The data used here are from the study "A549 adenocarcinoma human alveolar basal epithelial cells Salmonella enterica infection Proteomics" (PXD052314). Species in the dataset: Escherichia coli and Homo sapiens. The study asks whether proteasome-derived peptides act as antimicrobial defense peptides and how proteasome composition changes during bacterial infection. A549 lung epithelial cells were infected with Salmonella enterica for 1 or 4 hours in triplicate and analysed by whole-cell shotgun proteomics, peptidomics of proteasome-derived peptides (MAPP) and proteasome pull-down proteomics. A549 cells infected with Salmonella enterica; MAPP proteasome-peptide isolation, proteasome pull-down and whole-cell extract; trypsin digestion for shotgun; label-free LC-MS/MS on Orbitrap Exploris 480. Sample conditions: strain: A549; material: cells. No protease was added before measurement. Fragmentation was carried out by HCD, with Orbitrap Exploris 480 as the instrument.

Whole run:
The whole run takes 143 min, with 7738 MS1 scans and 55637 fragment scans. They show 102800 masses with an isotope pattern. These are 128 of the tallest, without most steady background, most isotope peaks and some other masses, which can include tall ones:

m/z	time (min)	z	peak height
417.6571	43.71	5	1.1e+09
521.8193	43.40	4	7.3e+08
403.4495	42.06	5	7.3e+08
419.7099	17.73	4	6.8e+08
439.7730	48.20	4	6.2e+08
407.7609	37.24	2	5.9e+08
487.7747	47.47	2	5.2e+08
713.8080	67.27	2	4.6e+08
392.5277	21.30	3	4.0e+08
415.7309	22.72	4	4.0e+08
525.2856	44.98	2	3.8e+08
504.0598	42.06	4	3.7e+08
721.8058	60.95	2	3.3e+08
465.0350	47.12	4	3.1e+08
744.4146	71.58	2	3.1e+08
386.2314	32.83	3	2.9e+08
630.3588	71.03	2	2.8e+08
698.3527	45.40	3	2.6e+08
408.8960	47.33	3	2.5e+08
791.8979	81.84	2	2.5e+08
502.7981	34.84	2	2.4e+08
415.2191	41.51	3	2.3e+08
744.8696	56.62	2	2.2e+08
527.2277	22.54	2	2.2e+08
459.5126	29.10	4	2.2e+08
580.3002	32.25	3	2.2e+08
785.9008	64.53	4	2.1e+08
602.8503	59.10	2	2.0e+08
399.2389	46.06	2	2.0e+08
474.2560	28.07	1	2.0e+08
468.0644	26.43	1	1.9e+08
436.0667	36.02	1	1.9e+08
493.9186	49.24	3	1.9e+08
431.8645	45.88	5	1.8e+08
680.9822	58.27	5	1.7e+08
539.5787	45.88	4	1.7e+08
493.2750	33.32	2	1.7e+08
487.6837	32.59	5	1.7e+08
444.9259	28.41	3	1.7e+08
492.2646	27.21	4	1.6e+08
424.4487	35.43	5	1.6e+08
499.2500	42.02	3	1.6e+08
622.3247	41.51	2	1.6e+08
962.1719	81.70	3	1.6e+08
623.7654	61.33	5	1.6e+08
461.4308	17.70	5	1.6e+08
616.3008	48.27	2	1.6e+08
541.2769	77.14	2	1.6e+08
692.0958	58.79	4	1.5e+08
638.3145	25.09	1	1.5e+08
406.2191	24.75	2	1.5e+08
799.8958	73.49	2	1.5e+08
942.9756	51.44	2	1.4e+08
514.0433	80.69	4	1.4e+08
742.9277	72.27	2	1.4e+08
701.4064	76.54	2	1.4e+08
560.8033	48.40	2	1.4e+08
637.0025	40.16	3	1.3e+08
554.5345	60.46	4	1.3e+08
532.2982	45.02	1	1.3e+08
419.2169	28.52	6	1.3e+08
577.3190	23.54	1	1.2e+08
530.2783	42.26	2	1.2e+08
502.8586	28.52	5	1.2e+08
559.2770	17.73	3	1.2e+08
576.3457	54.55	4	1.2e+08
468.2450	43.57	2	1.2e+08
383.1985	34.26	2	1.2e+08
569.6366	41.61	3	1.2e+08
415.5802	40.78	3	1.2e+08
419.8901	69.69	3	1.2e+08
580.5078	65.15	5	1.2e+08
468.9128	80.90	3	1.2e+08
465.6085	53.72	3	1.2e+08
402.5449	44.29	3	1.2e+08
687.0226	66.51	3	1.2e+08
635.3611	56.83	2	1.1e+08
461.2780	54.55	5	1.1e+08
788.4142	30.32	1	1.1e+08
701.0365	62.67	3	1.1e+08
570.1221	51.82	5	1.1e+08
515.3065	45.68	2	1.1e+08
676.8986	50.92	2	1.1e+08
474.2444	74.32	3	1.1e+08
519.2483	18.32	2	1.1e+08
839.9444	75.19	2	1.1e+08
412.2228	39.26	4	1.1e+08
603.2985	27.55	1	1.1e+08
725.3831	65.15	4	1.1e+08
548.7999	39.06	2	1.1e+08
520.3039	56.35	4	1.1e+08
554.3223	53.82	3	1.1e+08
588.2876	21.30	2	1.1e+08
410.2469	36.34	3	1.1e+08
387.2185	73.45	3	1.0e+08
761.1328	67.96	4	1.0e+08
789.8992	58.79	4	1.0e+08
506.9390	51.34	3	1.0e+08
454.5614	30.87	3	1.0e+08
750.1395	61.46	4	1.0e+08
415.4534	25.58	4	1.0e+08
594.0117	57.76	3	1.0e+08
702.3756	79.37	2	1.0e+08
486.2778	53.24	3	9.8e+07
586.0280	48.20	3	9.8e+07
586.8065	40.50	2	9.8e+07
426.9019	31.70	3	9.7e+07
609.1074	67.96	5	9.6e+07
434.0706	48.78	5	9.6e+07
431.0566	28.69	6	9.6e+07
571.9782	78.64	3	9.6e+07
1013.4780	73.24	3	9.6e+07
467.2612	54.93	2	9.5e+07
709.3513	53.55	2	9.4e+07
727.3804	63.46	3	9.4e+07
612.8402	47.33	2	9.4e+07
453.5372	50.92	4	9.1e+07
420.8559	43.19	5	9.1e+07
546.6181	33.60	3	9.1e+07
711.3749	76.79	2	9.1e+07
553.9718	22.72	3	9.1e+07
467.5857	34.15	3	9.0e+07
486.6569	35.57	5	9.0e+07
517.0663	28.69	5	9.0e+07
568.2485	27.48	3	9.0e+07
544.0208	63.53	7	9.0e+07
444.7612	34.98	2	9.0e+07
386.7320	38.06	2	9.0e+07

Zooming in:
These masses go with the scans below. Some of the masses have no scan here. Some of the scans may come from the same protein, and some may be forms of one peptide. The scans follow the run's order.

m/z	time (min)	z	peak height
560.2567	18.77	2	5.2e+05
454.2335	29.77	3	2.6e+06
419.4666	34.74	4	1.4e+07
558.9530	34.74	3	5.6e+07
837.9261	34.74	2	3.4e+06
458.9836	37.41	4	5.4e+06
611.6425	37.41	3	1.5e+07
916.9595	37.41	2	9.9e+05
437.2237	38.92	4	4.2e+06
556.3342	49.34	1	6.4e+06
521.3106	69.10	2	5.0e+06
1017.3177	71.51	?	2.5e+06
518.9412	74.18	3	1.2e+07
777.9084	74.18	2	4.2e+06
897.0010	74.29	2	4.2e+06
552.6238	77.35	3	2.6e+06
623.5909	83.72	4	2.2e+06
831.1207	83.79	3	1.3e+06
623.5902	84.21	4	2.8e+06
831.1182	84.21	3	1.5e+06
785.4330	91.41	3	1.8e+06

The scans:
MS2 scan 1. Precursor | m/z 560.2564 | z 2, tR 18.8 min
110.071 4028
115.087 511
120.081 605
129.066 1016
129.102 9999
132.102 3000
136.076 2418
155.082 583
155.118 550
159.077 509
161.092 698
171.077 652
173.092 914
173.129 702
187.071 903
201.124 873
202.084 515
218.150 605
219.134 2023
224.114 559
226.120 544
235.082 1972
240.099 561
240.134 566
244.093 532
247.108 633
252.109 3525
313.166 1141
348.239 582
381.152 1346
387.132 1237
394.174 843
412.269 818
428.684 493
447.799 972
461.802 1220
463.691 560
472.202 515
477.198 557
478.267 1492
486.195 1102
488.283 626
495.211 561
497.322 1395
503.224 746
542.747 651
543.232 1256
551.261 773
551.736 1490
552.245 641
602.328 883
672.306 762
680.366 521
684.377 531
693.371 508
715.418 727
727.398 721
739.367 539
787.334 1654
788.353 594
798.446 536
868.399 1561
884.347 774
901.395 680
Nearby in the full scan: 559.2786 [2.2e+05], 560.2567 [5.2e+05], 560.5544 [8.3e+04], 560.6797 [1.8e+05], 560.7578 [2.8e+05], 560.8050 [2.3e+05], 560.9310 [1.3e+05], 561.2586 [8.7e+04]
Assignment: NHEKYDNSL 0.99
From: Glyceraldehyde-3-phosphate dehydrogenase (GAPDH, P04406)
Identified fragments:
- immonium H, 110.07
- y1, 132.10
- immonium Y, 136.08
- y2-H2O, 201.12
- internal NS, 202.08
- y2, 219.13
- a2, 224.11
- b2-NH3, 235.08
- b2, 252.11
- b3, 381.15
- b6++, 394.17
- b8-NH3++, 486.20
- precursor-H2O++, 551.26
- precursor-NH3++, 551.74
- b5, 672.31
- y6, 739.37
- b6, 787.33
- y7, 868.40
- b7-NH3, 884.35
- b7, 901.40

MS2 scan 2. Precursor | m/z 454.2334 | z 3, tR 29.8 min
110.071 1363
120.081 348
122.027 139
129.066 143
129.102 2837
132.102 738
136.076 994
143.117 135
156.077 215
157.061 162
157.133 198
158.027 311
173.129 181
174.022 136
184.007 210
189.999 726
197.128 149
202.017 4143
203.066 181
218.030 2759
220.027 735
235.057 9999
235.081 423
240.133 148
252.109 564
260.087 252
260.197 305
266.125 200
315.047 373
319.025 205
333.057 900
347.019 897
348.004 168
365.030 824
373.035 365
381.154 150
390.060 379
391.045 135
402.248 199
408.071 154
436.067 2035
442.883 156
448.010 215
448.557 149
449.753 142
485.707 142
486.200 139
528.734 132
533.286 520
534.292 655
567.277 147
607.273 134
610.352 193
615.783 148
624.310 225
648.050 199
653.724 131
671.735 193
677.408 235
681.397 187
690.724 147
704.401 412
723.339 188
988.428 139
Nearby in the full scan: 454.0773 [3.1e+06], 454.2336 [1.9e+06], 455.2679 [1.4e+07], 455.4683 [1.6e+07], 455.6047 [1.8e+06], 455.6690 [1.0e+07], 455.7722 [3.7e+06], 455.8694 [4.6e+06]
Compared with scan 1, the neutral mass is about 241.18 Da heavier. Recurring here: that scan's b2, b3 and y1.
Assignment: NHEKYDNSLKI 0.90
From: Glyceraldehyde-3-phosphate dehydrogenase (GAPDH, P04406)
Identified fragments:
- immonium H, 110.07
- y1, 132.10
- immonium Y, 136.08
- b2-NH3, 235.08
- b2, 252.11
- y2, 260.20
- b3, 381.15
- precursor-NH3+++, 448.56
- b8-H2O++, 485.71
- b8-NH3++, 486.20

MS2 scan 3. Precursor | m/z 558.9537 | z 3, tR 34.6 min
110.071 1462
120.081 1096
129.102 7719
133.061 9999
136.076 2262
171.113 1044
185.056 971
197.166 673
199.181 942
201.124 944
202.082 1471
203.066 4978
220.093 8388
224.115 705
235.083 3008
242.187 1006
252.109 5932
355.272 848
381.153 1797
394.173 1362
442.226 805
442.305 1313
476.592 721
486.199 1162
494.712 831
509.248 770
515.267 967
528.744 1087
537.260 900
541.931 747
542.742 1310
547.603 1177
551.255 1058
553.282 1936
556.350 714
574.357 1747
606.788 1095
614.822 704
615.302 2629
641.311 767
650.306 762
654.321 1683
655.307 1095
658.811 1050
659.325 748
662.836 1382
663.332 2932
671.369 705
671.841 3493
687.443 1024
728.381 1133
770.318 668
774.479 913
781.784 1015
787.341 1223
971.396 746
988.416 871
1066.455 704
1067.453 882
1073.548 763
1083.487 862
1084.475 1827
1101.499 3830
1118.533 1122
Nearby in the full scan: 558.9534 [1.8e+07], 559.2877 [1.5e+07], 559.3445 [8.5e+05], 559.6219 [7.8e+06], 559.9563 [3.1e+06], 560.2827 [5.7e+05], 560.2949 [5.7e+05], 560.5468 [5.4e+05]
Against scan 2, this peptide measures about 314.16 Da heavier. The peaks in common include that scan's b2 and b3. Shifted by that mass: that scan's y2 to 574.36 (y5 here).
Assignment: NHEKYDNSLKIISN 0.99
From: Glyceraldehyde-3-phosphate dehydrogenase (GAPDH, P04406)
Identified fragments:
- immonium H, 110.07
- y1, 133.06
- immonium Y, 136.08
- internal SL, 201.12
- y2-H2O, 202.08
- y2-NH3, 203.07
- y2, 220.09
- a2, 224.12
- b2-NH3, 235.08
- internal LK, 242.19
- b2, 252.11
- internal LKI, 355.27
- b3, 381.15
- b6++, 394.17
- internal SLKI, 442.31
- b8-NH3++, 486.20
- b8++, 494.71
- b4, 509.25
- b9-NH3++, 542.74
- b9++, 551.26
- precursor-NH3+++, 553.28
- y5-H2O, 556.35
- y5, 574.36
- b10-NH3++, 606.79
- b10++, 615.30
- b11-H2O++, 662.84
- b11-NH3++, 663.33
- b11++, 671.84
- y6, 687.44
- b12++, 728.38
- b6-NH3, 770.32
- y7, 774.48
- b6, 787.34
- b8-NH3, 971.40
- b8, 988.42
- b9-H2O, 1083.49
- b9-NH3, 1084.48
- b9, 1101.50

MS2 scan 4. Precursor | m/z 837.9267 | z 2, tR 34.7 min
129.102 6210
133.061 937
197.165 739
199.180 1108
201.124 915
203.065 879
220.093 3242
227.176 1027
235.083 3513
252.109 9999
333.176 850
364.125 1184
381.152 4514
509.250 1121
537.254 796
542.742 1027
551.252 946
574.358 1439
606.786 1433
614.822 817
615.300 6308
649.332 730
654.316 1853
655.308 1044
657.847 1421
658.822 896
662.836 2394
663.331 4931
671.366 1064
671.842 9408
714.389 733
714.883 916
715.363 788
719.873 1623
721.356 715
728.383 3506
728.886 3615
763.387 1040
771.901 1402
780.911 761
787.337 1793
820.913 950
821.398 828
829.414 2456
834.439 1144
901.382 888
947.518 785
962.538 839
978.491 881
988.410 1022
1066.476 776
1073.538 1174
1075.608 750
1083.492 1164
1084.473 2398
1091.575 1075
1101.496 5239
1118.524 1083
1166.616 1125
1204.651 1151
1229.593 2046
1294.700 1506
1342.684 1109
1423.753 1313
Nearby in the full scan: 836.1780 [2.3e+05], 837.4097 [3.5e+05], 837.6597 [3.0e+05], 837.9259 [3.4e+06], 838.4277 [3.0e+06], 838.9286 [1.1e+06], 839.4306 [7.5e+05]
Same neutral mass as scan 3, at another charge and at about the same time. Recurring here: scan 3's b9, b9++, b10++, b11++, b12++, y1, y2 and y5.
Assignment: NHEKYDNSLKIISN 0.99
From: Glyceraldehyde-3-phosphate dehydrogenase (GAPDH, P04406)
Identified fragments:
- y1, 133.06
- internal II-CO, 199.18
- internal SL, 201.12
- y2-NH3, 203.07
- y2, 220.09
- internal II, 227.18
- b2-NH3, 235.08
- b2, 252.11
- y3, 333.18
- b3-NH3, 364.13
- b3, 381.15
- b4, 509.25
- b9-NH3++, 542.74
- b9++, 551.25
- y5, 574.36
- b10-NH3++, 606.79
- b10++, 615.30
- b11-H2O++, 662.84
- b11-NH3++, 663.33
- b11++, 671.84
- b12-NH3++, 719.87
- b12++, 728.38
- b12++ iso1, 728.89
- b13-NH3++, 763.39
- b13++, 771.90
- y13++, 780.91
- b6, 787.34
- precursor-NH3++, 829.41
- b7, 901.38
- b8, 988.41
- b9-H2O, 1083.49
- b9-NH3, 1084.47
- b9, 1101.50
- y10, 1166.62
- b10, 1229.59
- y11, 1294.70
- b11, 1342.68
- y12, 1423.75

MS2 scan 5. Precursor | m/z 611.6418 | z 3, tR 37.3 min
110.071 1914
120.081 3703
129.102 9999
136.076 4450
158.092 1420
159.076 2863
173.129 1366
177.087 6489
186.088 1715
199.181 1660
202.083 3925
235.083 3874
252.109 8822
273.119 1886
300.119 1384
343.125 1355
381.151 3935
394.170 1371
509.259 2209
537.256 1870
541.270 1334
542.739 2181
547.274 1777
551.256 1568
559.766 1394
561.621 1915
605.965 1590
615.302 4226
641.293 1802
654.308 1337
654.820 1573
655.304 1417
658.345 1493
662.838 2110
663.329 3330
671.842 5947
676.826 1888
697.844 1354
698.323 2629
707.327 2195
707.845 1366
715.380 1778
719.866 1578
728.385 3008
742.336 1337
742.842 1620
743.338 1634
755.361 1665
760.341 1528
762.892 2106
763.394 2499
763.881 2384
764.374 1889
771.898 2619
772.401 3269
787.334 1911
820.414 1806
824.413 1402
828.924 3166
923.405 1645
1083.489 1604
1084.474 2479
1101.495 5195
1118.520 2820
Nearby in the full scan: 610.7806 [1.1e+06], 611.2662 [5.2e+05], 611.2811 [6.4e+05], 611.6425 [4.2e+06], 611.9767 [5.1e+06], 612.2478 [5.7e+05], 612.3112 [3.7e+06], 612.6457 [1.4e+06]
Relative to scan 3, the neutral mass is about 158.06 Da heavier. Shared peaks include scan 3's b3, b6, b6++, b9, b9++, b10++, b11++ and b12++.
Assignment: NHEKYDNSLKIISNAS 0.99
From: Glyceraldehyde-3-phosphate dehydrogenase (GAPDH, P04406)
Identified fragments:
- immonium H, 110.07
- immonium Y, 136.08
- internal NA-CO, 158.09
- y2-H2O, 159.08
- y2, 177.09
- internal NA, 186.09
- internal NS, 202.08
- b2-NH3, 235.08
- b2, 252.11
- y3-H2O, 273.12
- b3, 381.15
- b6++, 394.17
- b9-NH3++, 542.74
- b9++, 551.26
- precursor-NH3+++, 605.97
- b10++, 615.30
- b5-H2O, 654.31
- y12++, 662.84
- b11-NH3++, 663.33
- b11++, 671.84
- b12-NH3++, 719.87
- b12++, 728.39
- b13-H2O++, 762.89
- b13-NH3++, 763.39
- b13++, 771.90
- b13++ iso1, 772.40
- b6, 787.33
- b14-NH3++, 820.41
- b14++, 828.92
- b9-H2O, 1083.49
- b9-NH3, 1084.47
- b9, 1101.50

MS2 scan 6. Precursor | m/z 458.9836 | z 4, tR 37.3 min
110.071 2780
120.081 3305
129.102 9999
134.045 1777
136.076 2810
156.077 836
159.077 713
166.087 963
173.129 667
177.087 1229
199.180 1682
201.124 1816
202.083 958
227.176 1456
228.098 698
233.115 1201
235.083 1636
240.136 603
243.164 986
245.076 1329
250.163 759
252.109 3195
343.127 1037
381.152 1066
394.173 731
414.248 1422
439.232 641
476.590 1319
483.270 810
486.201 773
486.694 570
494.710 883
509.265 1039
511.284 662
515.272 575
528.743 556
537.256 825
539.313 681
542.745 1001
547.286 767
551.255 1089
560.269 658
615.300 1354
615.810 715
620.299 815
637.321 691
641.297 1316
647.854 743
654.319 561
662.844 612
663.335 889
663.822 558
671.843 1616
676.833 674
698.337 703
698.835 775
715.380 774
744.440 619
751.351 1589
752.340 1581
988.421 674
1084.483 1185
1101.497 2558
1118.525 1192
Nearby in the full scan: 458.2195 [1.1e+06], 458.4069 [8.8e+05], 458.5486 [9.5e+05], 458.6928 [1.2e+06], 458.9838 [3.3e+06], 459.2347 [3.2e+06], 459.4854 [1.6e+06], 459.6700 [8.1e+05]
The same neutral mass as scan 5, at another charge and at about the same time. The peaks in common include that scan's b3, b6++, b9, b9++, b10++, b11++, y2 and y12++.
Assignment: NHEKYDNSLKIISNAS 0.99
From: Glyceraldehyde-3-phosphate dehydrogenase (GAPDH, P04406)
Identified fragments:
- immonium H, 110.07
- immonium Y, 136.08
- y2-H2O, 159.08
- y2, 177.09
- b2-NH3, 235.08
- b2, 252.11
- b3, 381.15
- b6++, 394.17
- b8-NH3++, 486.20
- b8++, 494.71
- b9++, 551.26
- b10++, 615.30
- y12++, 662.84
- b11-NH3++, 663.34
- b11++, 671.84
- b8, 988.42
- b9, 1101.50

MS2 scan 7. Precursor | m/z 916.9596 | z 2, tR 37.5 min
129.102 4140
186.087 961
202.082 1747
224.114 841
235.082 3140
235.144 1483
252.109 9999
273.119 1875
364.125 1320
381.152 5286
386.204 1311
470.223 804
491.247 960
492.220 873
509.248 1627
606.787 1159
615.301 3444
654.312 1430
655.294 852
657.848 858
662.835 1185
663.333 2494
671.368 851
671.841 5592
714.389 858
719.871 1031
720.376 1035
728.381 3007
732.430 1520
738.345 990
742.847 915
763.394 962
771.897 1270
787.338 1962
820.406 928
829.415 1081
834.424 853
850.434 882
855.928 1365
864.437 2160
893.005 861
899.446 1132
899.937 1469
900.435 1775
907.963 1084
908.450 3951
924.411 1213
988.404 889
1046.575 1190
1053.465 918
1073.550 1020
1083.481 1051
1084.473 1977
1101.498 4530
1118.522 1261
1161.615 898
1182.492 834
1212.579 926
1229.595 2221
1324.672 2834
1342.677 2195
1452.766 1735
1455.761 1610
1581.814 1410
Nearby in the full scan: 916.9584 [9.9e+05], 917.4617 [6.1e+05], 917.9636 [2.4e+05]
The same neutral mass as scan 6, in a different charge state and at about the same time. Recurring here: that scan's b2, b3, b8, b9, b10++, b11++ and y12++.
Assignment: NHEKYDNSLKIISNAS 0.99
From: Glyceraldehyde-3-phosphate dehydrogenase (GAPDH, P04406)
Identified fragments:
- internal NA, 186.09
- internal NS, 202.08
- a2, 224.11
- b2-NH3, 235.08
- b2, 252.11
- y3-H2O, 273.12
- b3-NH3, 364.13
- b3, 381.15
- internal ISNA, 386.20
- y5, 491.25
- b4-NH3, 492.22
- b4, 509.25
- b10-NH3++, 606.79
- b10++, 615.30
- y12++, 662.84
- b11-NH3++, 663.33
- b11++, 671.84
- b12-NH3++, 719.87
- b12-NH3++ iso1, 720.38
- b12++, 728.38
- y7, 732.43
- b13-NH3++, 763.39
- b13++, 771.90
- b6, 787.34
- b14-NH3++, 820.41
- b15-NH3++, 855.93
- b15++, 864.44
- precursor-H2O++, 907.96
- precursor-NH3++, 908.45
- b8, 988.40
- y10, 1046.58
- b9-H2O, 1083.48
- b9-NH3, 1084.47
- b9, 1101.50
- y11, 1161.62
- b10-NH3, 1212.58
- b10, 1229.60
- y12, 1324.67
- b11, 1342.68
- y13, 1452.77
- b12, 1455.76
- y14, 1581.81

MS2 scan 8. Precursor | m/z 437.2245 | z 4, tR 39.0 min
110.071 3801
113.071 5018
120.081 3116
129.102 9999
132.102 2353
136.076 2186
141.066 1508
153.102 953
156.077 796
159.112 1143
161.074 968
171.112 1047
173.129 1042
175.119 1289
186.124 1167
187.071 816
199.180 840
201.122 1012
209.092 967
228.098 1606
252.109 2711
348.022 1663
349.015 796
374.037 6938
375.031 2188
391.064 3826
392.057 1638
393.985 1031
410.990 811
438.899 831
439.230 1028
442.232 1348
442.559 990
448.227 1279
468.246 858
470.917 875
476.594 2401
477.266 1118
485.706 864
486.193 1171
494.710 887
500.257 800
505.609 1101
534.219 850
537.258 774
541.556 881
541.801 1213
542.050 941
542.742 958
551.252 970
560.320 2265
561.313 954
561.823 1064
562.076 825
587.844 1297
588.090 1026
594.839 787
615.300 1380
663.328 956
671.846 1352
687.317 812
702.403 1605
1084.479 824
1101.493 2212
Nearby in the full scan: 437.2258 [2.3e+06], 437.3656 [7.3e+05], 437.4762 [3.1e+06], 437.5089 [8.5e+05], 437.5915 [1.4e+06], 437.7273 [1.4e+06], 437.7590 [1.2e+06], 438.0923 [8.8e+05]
Compared with scan 3, this peptide measures about 71.03 Da heavier. Recurring here: scan 3's b2, b8++, b9, b9++, b10++ and b11++.
Assignment: NHEKYDNSLKIISNA 0.90
From: Glyceraldehyde-3-phosphate dehydrogenase (GAPDH, P04406)
Identified fragments:
- immonium H, 110.07
- immonium Y, 136.08
- y2-NH3, 187.07
- b2, 252.11
- b11+++, 448.23
- b8-H2O++, 485.71
- b8-NH3++, 486.19
- b8++, 494.71
- b9-NH3++, 542.74
- b9++, 551.25
- b10++, 615.30
- b11-NH3++, 663.33
- b11++, 671.85
- b9-NH3, 1084.48
- b9, 1101.49

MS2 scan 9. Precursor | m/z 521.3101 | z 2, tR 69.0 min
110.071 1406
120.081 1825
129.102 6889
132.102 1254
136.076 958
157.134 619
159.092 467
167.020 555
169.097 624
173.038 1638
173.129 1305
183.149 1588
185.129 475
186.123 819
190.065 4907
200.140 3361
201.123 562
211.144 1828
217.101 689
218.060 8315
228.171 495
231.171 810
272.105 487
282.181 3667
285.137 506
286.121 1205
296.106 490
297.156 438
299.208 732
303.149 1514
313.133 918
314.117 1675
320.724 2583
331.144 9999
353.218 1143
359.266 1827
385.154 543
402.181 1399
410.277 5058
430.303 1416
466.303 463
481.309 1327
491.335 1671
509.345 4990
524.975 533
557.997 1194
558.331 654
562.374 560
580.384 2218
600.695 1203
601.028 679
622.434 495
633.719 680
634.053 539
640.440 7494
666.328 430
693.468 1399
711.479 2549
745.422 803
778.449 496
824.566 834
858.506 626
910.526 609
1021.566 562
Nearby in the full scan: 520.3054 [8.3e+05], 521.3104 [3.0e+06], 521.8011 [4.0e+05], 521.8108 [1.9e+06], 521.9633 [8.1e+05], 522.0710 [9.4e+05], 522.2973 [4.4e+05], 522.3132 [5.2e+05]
Assignment: NCLAPLAKVI 0.99
From: Glyceraldehyde-3-phosphate dehydrogenase (GAPDH, P04406) (or a close relative)
Identified fragments:
- y1, 132.10
- internal LA-CO, 157.13
- internal AP, 169.10
- internal PL-CO, 183.15
- internal LA, 185.13
- a2, 190.07
- internal AK, 200.14
- internal PL, 211.14
- internal CL, 217.10
- b2, 218.06
- internal KV, 228.17
- y2, 231.17
- internal LAP, 282.18
- internal AKV, 299.21
- a3, 303.15
- b3-H2O, 313.13
- b3-NH3, 314.12
- y6++, 320.72
- b3, 331.14
- internal APLA, 353.22
- y3, 359.27
- b4-NH3, 385.15
- b4, 402.18
- internal PLAK, 410.28
- y4, 430.30
- internal PLAKV, 509.35
- y6, 640.44
- b7-NH3, 666.33
- y7, 711.48
- y8, 824.57
- b9, 910.53

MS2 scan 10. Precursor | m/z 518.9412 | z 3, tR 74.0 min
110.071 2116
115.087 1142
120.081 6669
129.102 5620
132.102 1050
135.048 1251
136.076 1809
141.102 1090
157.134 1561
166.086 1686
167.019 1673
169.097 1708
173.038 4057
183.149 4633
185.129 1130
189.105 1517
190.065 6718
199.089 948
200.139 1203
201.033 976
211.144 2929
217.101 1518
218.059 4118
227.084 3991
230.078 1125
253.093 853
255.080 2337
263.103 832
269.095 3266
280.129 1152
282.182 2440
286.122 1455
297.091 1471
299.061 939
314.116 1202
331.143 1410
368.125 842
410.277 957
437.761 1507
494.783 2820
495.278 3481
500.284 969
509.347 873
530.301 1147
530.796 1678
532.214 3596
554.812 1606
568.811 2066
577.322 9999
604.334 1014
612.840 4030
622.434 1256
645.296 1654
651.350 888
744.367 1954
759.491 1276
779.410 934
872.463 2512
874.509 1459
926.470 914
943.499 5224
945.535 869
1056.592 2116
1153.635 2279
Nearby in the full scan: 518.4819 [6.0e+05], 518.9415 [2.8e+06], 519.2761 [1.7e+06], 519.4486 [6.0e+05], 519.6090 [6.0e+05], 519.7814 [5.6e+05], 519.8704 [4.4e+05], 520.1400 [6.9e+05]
Against scan 9, this peptide measures about 513.20 Da heavier. Shared peaks include scan 9's b2 and b3. Shifted by that mass: that scan's y1 to 645.30 (y5 here), y2 to 744.37 (y6 here), y3 to 872.46 (y7 here), y4 to 943.50 (y8 here), y6 to 1153.64 (y10 here).
Assignment: NCLAPLAKVIHDNF 0.99
From: Glyceraldehyde-3-phosphate dehydrogenase (GAPDH, P04406)
Identified fragments:
- immonium H, 110.07
- immonium F, 120.08
- internal AP-CO, 141.10
- internal LA-CO, 157.13
- y1, 166.09
- internal AP, 169.10
- internal PL-CO, 183.15
- internal LA, 185.13
- internal CL-CO, 189.11
- a2, 190.07
- internal AK, 200.14
- b2-NH3, 201.03
- internal PL, 211.14
- internal CL, 217.10
- b2, 218.06
- internal DN, 230.08
- internal HD, 253.09
- y2-NH3, 263.10
- y2, 280.13
- internal LAP, 282.18
- b3-NH3, 314.12
- b3, 331.14
- internal PLAK, 410.28
- internal PLAKV, 509.35
- y4, 532.21
- y10-NH3++, 568.81
- y10++, 577.32
- y11++, 612.84
- y5, 645.30
- y6, 744.37
- y7, 872.46
- y8-NH3, 926.47
- y8, 943.50
- y9, 1056.59
- y10, 1153.64

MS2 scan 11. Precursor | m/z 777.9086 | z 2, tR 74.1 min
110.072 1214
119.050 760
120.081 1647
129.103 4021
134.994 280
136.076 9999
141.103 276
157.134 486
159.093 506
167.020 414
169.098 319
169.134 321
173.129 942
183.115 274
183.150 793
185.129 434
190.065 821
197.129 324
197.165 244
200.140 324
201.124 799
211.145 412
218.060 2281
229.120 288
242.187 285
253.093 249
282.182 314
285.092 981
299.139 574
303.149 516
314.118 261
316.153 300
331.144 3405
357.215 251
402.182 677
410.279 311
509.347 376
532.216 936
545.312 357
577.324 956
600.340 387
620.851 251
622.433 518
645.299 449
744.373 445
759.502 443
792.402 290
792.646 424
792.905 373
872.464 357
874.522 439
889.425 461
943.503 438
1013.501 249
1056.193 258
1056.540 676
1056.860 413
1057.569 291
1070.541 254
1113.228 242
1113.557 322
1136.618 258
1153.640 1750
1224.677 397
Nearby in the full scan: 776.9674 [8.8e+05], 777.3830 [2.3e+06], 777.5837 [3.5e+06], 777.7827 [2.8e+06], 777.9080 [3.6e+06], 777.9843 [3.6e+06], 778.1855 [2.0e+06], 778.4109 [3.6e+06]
Same neutral mass as scan 10, at another charge and at about the same time. The peaks in common include that scan's b3, y4, y5, y6, y7, y8, y10 and y10++.
Assignment: NCLAPLAKVIHDNF 0.99
From: Glyceraldehyde-3-phosphate dehydrogenase (GAPDH, P04406)
Identified fragments:
- immonium H, 110.07
- immonium F, 120.08
- a2, 190.07
- b2, 218.06
- internal LAP, 282.18
- a3, 303.15
- b3-NH3, 314.12
- b3, 331.14
- b4, 402.18
- internal PLAK, 410.28
- internal PLAKV, 509.35
- y4, 532.22
- y10++, 577.32
- internal PLAKVI, 622.43
- y5, 645.30
- y6, 744.37
- y7, 872.46
- y8, 943.50
- y10-NH3, 1136.62
- y10, 1153.64
- y11, 1224.68

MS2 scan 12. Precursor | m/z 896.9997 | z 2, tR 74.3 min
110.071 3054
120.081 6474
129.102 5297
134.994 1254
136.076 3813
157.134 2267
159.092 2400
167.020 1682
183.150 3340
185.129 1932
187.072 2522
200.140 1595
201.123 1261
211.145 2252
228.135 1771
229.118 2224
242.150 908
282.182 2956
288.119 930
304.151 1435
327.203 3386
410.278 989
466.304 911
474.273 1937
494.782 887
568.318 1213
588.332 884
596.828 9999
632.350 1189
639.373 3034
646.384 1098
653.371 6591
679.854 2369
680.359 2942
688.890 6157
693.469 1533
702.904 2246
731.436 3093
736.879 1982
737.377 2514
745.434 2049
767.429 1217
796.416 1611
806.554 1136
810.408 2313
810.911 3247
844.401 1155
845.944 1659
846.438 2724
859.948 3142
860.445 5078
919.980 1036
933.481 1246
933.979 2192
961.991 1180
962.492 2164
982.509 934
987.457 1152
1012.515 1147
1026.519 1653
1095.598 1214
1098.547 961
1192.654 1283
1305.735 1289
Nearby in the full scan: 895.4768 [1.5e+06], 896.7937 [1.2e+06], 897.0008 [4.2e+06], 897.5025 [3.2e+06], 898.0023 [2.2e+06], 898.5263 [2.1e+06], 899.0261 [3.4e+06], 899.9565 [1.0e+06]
Assignment: LAPLAKVIHDNFGIVEG 0.90
From: Glyceraldehyde-3-phosphate dehydrogenase (GAPDH, P04406)
Identified fragments:
- immonium H, 110.07
- immonium F, 120.08
- a2, 157.13
- b2, 185.13
- y2-H2O, 187.07
- b3, 282.18
- y3, 304.15
- internal PLAK, 410.28
- b5, 466.30
- b13++, 688.89
- b7, 693.47
- b14++, 745.43
- b8, 806.55
- y9, 987.46

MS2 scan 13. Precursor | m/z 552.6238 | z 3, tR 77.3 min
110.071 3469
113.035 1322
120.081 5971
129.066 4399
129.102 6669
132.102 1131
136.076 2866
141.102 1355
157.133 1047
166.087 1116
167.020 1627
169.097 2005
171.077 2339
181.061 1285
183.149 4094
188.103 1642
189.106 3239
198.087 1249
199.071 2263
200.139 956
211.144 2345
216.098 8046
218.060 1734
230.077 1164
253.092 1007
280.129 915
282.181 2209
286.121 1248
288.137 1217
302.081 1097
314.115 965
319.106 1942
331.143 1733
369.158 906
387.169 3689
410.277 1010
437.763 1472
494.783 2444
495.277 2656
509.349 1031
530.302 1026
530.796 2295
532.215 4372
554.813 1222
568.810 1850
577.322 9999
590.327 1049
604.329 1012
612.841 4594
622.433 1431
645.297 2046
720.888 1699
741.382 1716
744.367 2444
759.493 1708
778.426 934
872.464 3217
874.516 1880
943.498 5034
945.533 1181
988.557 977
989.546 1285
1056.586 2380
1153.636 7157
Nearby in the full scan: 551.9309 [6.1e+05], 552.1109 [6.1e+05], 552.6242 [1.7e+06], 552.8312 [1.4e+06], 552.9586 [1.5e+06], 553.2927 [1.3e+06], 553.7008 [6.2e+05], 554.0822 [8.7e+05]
Against scan 11, this peptide measures about 101.05 Da heavier. Shared peaks include that scan's y4, y5, y6, y7, y8, y10 and y10++. Moved by the same mass: that scan's b2 to 319.11 (b3 here).
Assignment: TNCLAPLAKVIHDNF 0.99
From: Glyceraldehyde-3-phosphate dehydrogenase (GAPDH, P04406)
Identified fragments:
- immonium H, 110.07
- immonium F, 120.08
- internal AP-CO, 141.10
- y1, 166.09
- internal AP, 169.10
- internal PL-CO, 183.15
- a2, 188.10
- b2-H2O, 198.09
- b2-NH3, 199.07
- internal AK, 200.14
- internal PL, 211.14
- b2, 216.10
- internal NC, 218.06
- internal DN, 230.08
- internal HD, 253.09
- y2, 280.13
- internal LAP, 282.18
- internal CLA, 288.14
- b3-NH3, 302.08
- b3, 319.11
- internal NCL, 331.14
- internal PLAK, 410.28
- y4, 532.22
- y10-NH3++, 568.81
- y10++, 577.32
- y11-NH3++, 604.33
- y11++, 612.84
- internal PLAKVI, 622.43
- y5, 645.30
- y13++, 720.89
- y6, 744.37
- y7, 872.46
- y8, 943.50
- y9, 1056.59
- y10, 1153.64

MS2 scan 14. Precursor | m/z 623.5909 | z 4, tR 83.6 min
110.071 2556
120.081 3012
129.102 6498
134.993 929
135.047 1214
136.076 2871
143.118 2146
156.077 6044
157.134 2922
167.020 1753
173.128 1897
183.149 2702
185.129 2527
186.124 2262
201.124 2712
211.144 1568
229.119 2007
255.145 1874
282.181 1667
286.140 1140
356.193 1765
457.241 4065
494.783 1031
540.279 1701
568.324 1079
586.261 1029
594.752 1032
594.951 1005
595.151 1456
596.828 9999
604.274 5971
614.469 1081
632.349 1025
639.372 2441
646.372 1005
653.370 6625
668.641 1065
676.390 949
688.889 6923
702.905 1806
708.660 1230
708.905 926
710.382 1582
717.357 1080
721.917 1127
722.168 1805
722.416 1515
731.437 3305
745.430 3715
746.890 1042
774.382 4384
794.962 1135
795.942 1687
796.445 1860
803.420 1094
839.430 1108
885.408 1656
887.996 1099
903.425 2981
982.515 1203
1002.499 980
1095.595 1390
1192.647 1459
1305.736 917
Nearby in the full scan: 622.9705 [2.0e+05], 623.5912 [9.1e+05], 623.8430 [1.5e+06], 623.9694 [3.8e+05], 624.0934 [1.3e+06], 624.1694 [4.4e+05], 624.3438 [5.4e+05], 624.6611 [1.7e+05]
Relative to scan 12, this peptide measures about 698.35 Da heavier. The peaks in common include scan 12's b2, b3, b13++ and b14++. Shifted by that mass: scan 12's y3 to 1002.50 (y9 here).
Assignment: LAPLAKVIHDNFGIVEGLM[Oxidation]TTVH 0.99
From: Glyceraldehyde-3-phosphate dehydrogenase (GAPDH, P04406)
Identified fragments:
- immonium H, 110.07
- immonium F, 120.08
- y1, 156.08
- a2, 157.13
- b2, 185.13
- y2, 255.15
- b3, 282.18
- internal VEG, 286.14
- y3, 356.19
- y4, 457.24
- y5-CH4SO, 540.28
- y5-H2O, 586.26
- y5, 604.27
- b13++, 688.89
- y7-CH4SO, 710.38
- y6, 717.36
- b14++, 745.43
- y7, 774.38
- b15++, 794.96
- y8-CH4SO, 839.43
- y8-H2O, 885.41
- b17++, 888.00
- y8, 903.43
- y9, 1002.50

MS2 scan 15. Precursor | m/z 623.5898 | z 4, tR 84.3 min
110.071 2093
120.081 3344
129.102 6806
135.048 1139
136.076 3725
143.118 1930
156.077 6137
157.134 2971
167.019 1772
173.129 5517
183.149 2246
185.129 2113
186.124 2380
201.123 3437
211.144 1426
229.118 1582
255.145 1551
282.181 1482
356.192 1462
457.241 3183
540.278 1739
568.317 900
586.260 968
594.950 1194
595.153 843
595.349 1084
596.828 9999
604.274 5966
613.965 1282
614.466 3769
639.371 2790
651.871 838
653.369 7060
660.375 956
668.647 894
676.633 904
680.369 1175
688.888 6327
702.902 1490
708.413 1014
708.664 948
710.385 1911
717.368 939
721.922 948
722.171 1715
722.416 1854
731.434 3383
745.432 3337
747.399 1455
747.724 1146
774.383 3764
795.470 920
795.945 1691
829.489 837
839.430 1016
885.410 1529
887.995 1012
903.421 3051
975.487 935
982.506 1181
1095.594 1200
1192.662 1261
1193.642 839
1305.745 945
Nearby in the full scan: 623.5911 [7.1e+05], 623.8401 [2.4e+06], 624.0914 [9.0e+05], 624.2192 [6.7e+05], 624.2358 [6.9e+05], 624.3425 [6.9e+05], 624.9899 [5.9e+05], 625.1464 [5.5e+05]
The same precursor as scan 14. Shared peaks include that scan's b17++, y1, y2, y3, y4, y5, y7 and y8.
Assignment: LAPLAKVIHDNFGIVEGLM[Oxidation]TTVH 0.99
From: Glyceraldehyde-3-phosphate dehydrogenase (GAPDH, P04406)
Identified fragments:
- immonium H, 110.07
- immonium F, 120.08
- y1, 156.08
- a2, 157.13
- b2, 185.13
- y2, 255.15
- b3, 282.18
- y3, 356.19
- y4, 457.24
- y5-CH4SO, 540.28
- y5-H2O, 586.26
- y5, 604.27
- b12-NH3++, 651.87
- b12++, 660.38
- b13-NH3++, 680.37
- b13++, 688.89
- y7-CH4SO, 710.39
- b14++, 745.43
- y7, 774.38
- y8-CH4SO, 839.43
- y8-H2O, 885.41
- b17++, 888.00
- y8, 903.42

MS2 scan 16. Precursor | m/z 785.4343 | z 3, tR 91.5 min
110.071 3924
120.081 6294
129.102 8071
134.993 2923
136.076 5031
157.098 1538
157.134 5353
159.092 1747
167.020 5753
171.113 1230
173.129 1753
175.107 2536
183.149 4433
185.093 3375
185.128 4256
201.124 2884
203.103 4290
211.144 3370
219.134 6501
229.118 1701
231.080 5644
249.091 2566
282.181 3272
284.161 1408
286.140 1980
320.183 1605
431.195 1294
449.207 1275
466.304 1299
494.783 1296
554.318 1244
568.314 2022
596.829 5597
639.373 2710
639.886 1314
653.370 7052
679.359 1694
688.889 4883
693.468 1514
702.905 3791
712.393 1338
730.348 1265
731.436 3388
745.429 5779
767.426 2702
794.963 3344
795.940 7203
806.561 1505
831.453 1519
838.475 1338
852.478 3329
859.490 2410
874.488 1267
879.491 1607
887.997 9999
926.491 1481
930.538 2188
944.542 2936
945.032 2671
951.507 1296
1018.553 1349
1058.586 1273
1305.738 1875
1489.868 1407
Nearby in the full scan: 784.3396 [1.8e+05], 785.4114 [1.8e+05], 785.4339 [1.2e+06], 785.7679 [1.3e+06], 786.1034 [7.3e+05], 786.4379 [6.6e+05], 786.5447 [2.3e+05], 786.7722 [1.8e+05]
Relative to scan 15, this peptide measures about 137.05 Da lighter. Recurring here: scan 15's b2, b3, b13++, b14++ and b17++. Shifted by that mass: scan 15's y4 to 320.18 (y3 here).
Assignment: LAPLAKVIHDNFGIVEGLM[Oxidation]TTV 0.99
From: Glyceraldehyde-3-phosphate dehydrogenase (GAPDH, P04406)
Identified fragments:
- immonium H, 110.07
- immonium F, 120.08
- a2, 157.13
- b2, 185.13
- y2-H2O, 201.12
- y2, 219.13
- b3, 282.18
- internal VEG, 286.14
- y3, 320.18
- y4-H2O, 449.21
- b5, 466.30
- b13++, 688.89
- b7, 693.47
- b14++, 745.43
- b15++, 794.96
- b8, 806.56
- b16++, 859.49
- b17-NH3++, 879.49
- b17++, 888.00
- b18++, 944.54
- b14, 1489.87

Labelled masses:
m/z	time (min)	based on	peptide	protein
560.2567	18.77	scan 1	NHEKYDNSL	GAPDH
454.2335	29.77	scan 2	NHEKYDNSLKI	GAPDH
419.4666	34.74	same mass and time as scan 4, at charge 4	NHEKYDNSLKIISN	GAPDH
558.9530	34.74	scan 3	NHEKYDNSLKIISN	GAPDH
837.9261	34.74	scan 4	NHEKYDNSLKIISN	GAPDH
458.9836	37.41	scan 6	NHEKYDNSLKIISNAS	GAPDH
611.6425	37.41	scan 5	NHEKYDNSLKIISNAS	GAPDH
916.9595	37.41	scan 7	NHEKYDNSLKIISNAS	GAPDH
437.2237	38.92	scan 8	NHEKYDNSLKIISNA	GAPDH
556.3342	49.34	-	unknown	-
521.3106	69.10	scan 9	NCLAPLAKVI	GAPDH (or a close relative)
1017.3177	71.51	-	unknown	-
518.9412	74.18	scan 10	NCLAPLAKVIHDNF	GAPDH
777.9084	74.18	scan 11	NCLAPLAKVIHDNF	GAPDH
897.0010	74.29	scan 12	LAPLAKVIHDNFGIVEG	GAPDH
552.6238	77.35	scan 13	TNCLAPLAKVIHDNF	GAPDH
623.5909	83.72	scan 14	LAPLAKVIHDNFGIVEGLM[Oxidation]TTVH	GAPDH
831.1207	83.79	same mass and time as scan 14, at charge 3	LAPLAKVIHDNFGIVEGLM[Oxidation]TTVH	GAPDH
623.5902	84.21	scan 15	LAPLAKVIHDNFGIVEGLM[Oxidation]TTVH	GAPDH
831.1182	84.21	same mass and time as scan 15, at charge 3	LAPLAKVIHDNFGIVEGLM[Oxidation]TTVH	GAPDH
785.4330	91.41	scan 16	LAPLAKVIHDNFGIVEGLM[Oxidation]TTV	GAPDH

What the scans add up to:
- Scans 1, 2, 3, 4, 5, 6, 7, 8, 9, 10, 11, 12, 13, 14, 15 and 16: 11 peptides of Glyceraldehyde-3-phosphate dehydrogenase (GAPDH, P04406). These scans cover residues 136-151 and 154-179 of its 335 residues. 1 of the peptides could also come from a close relative.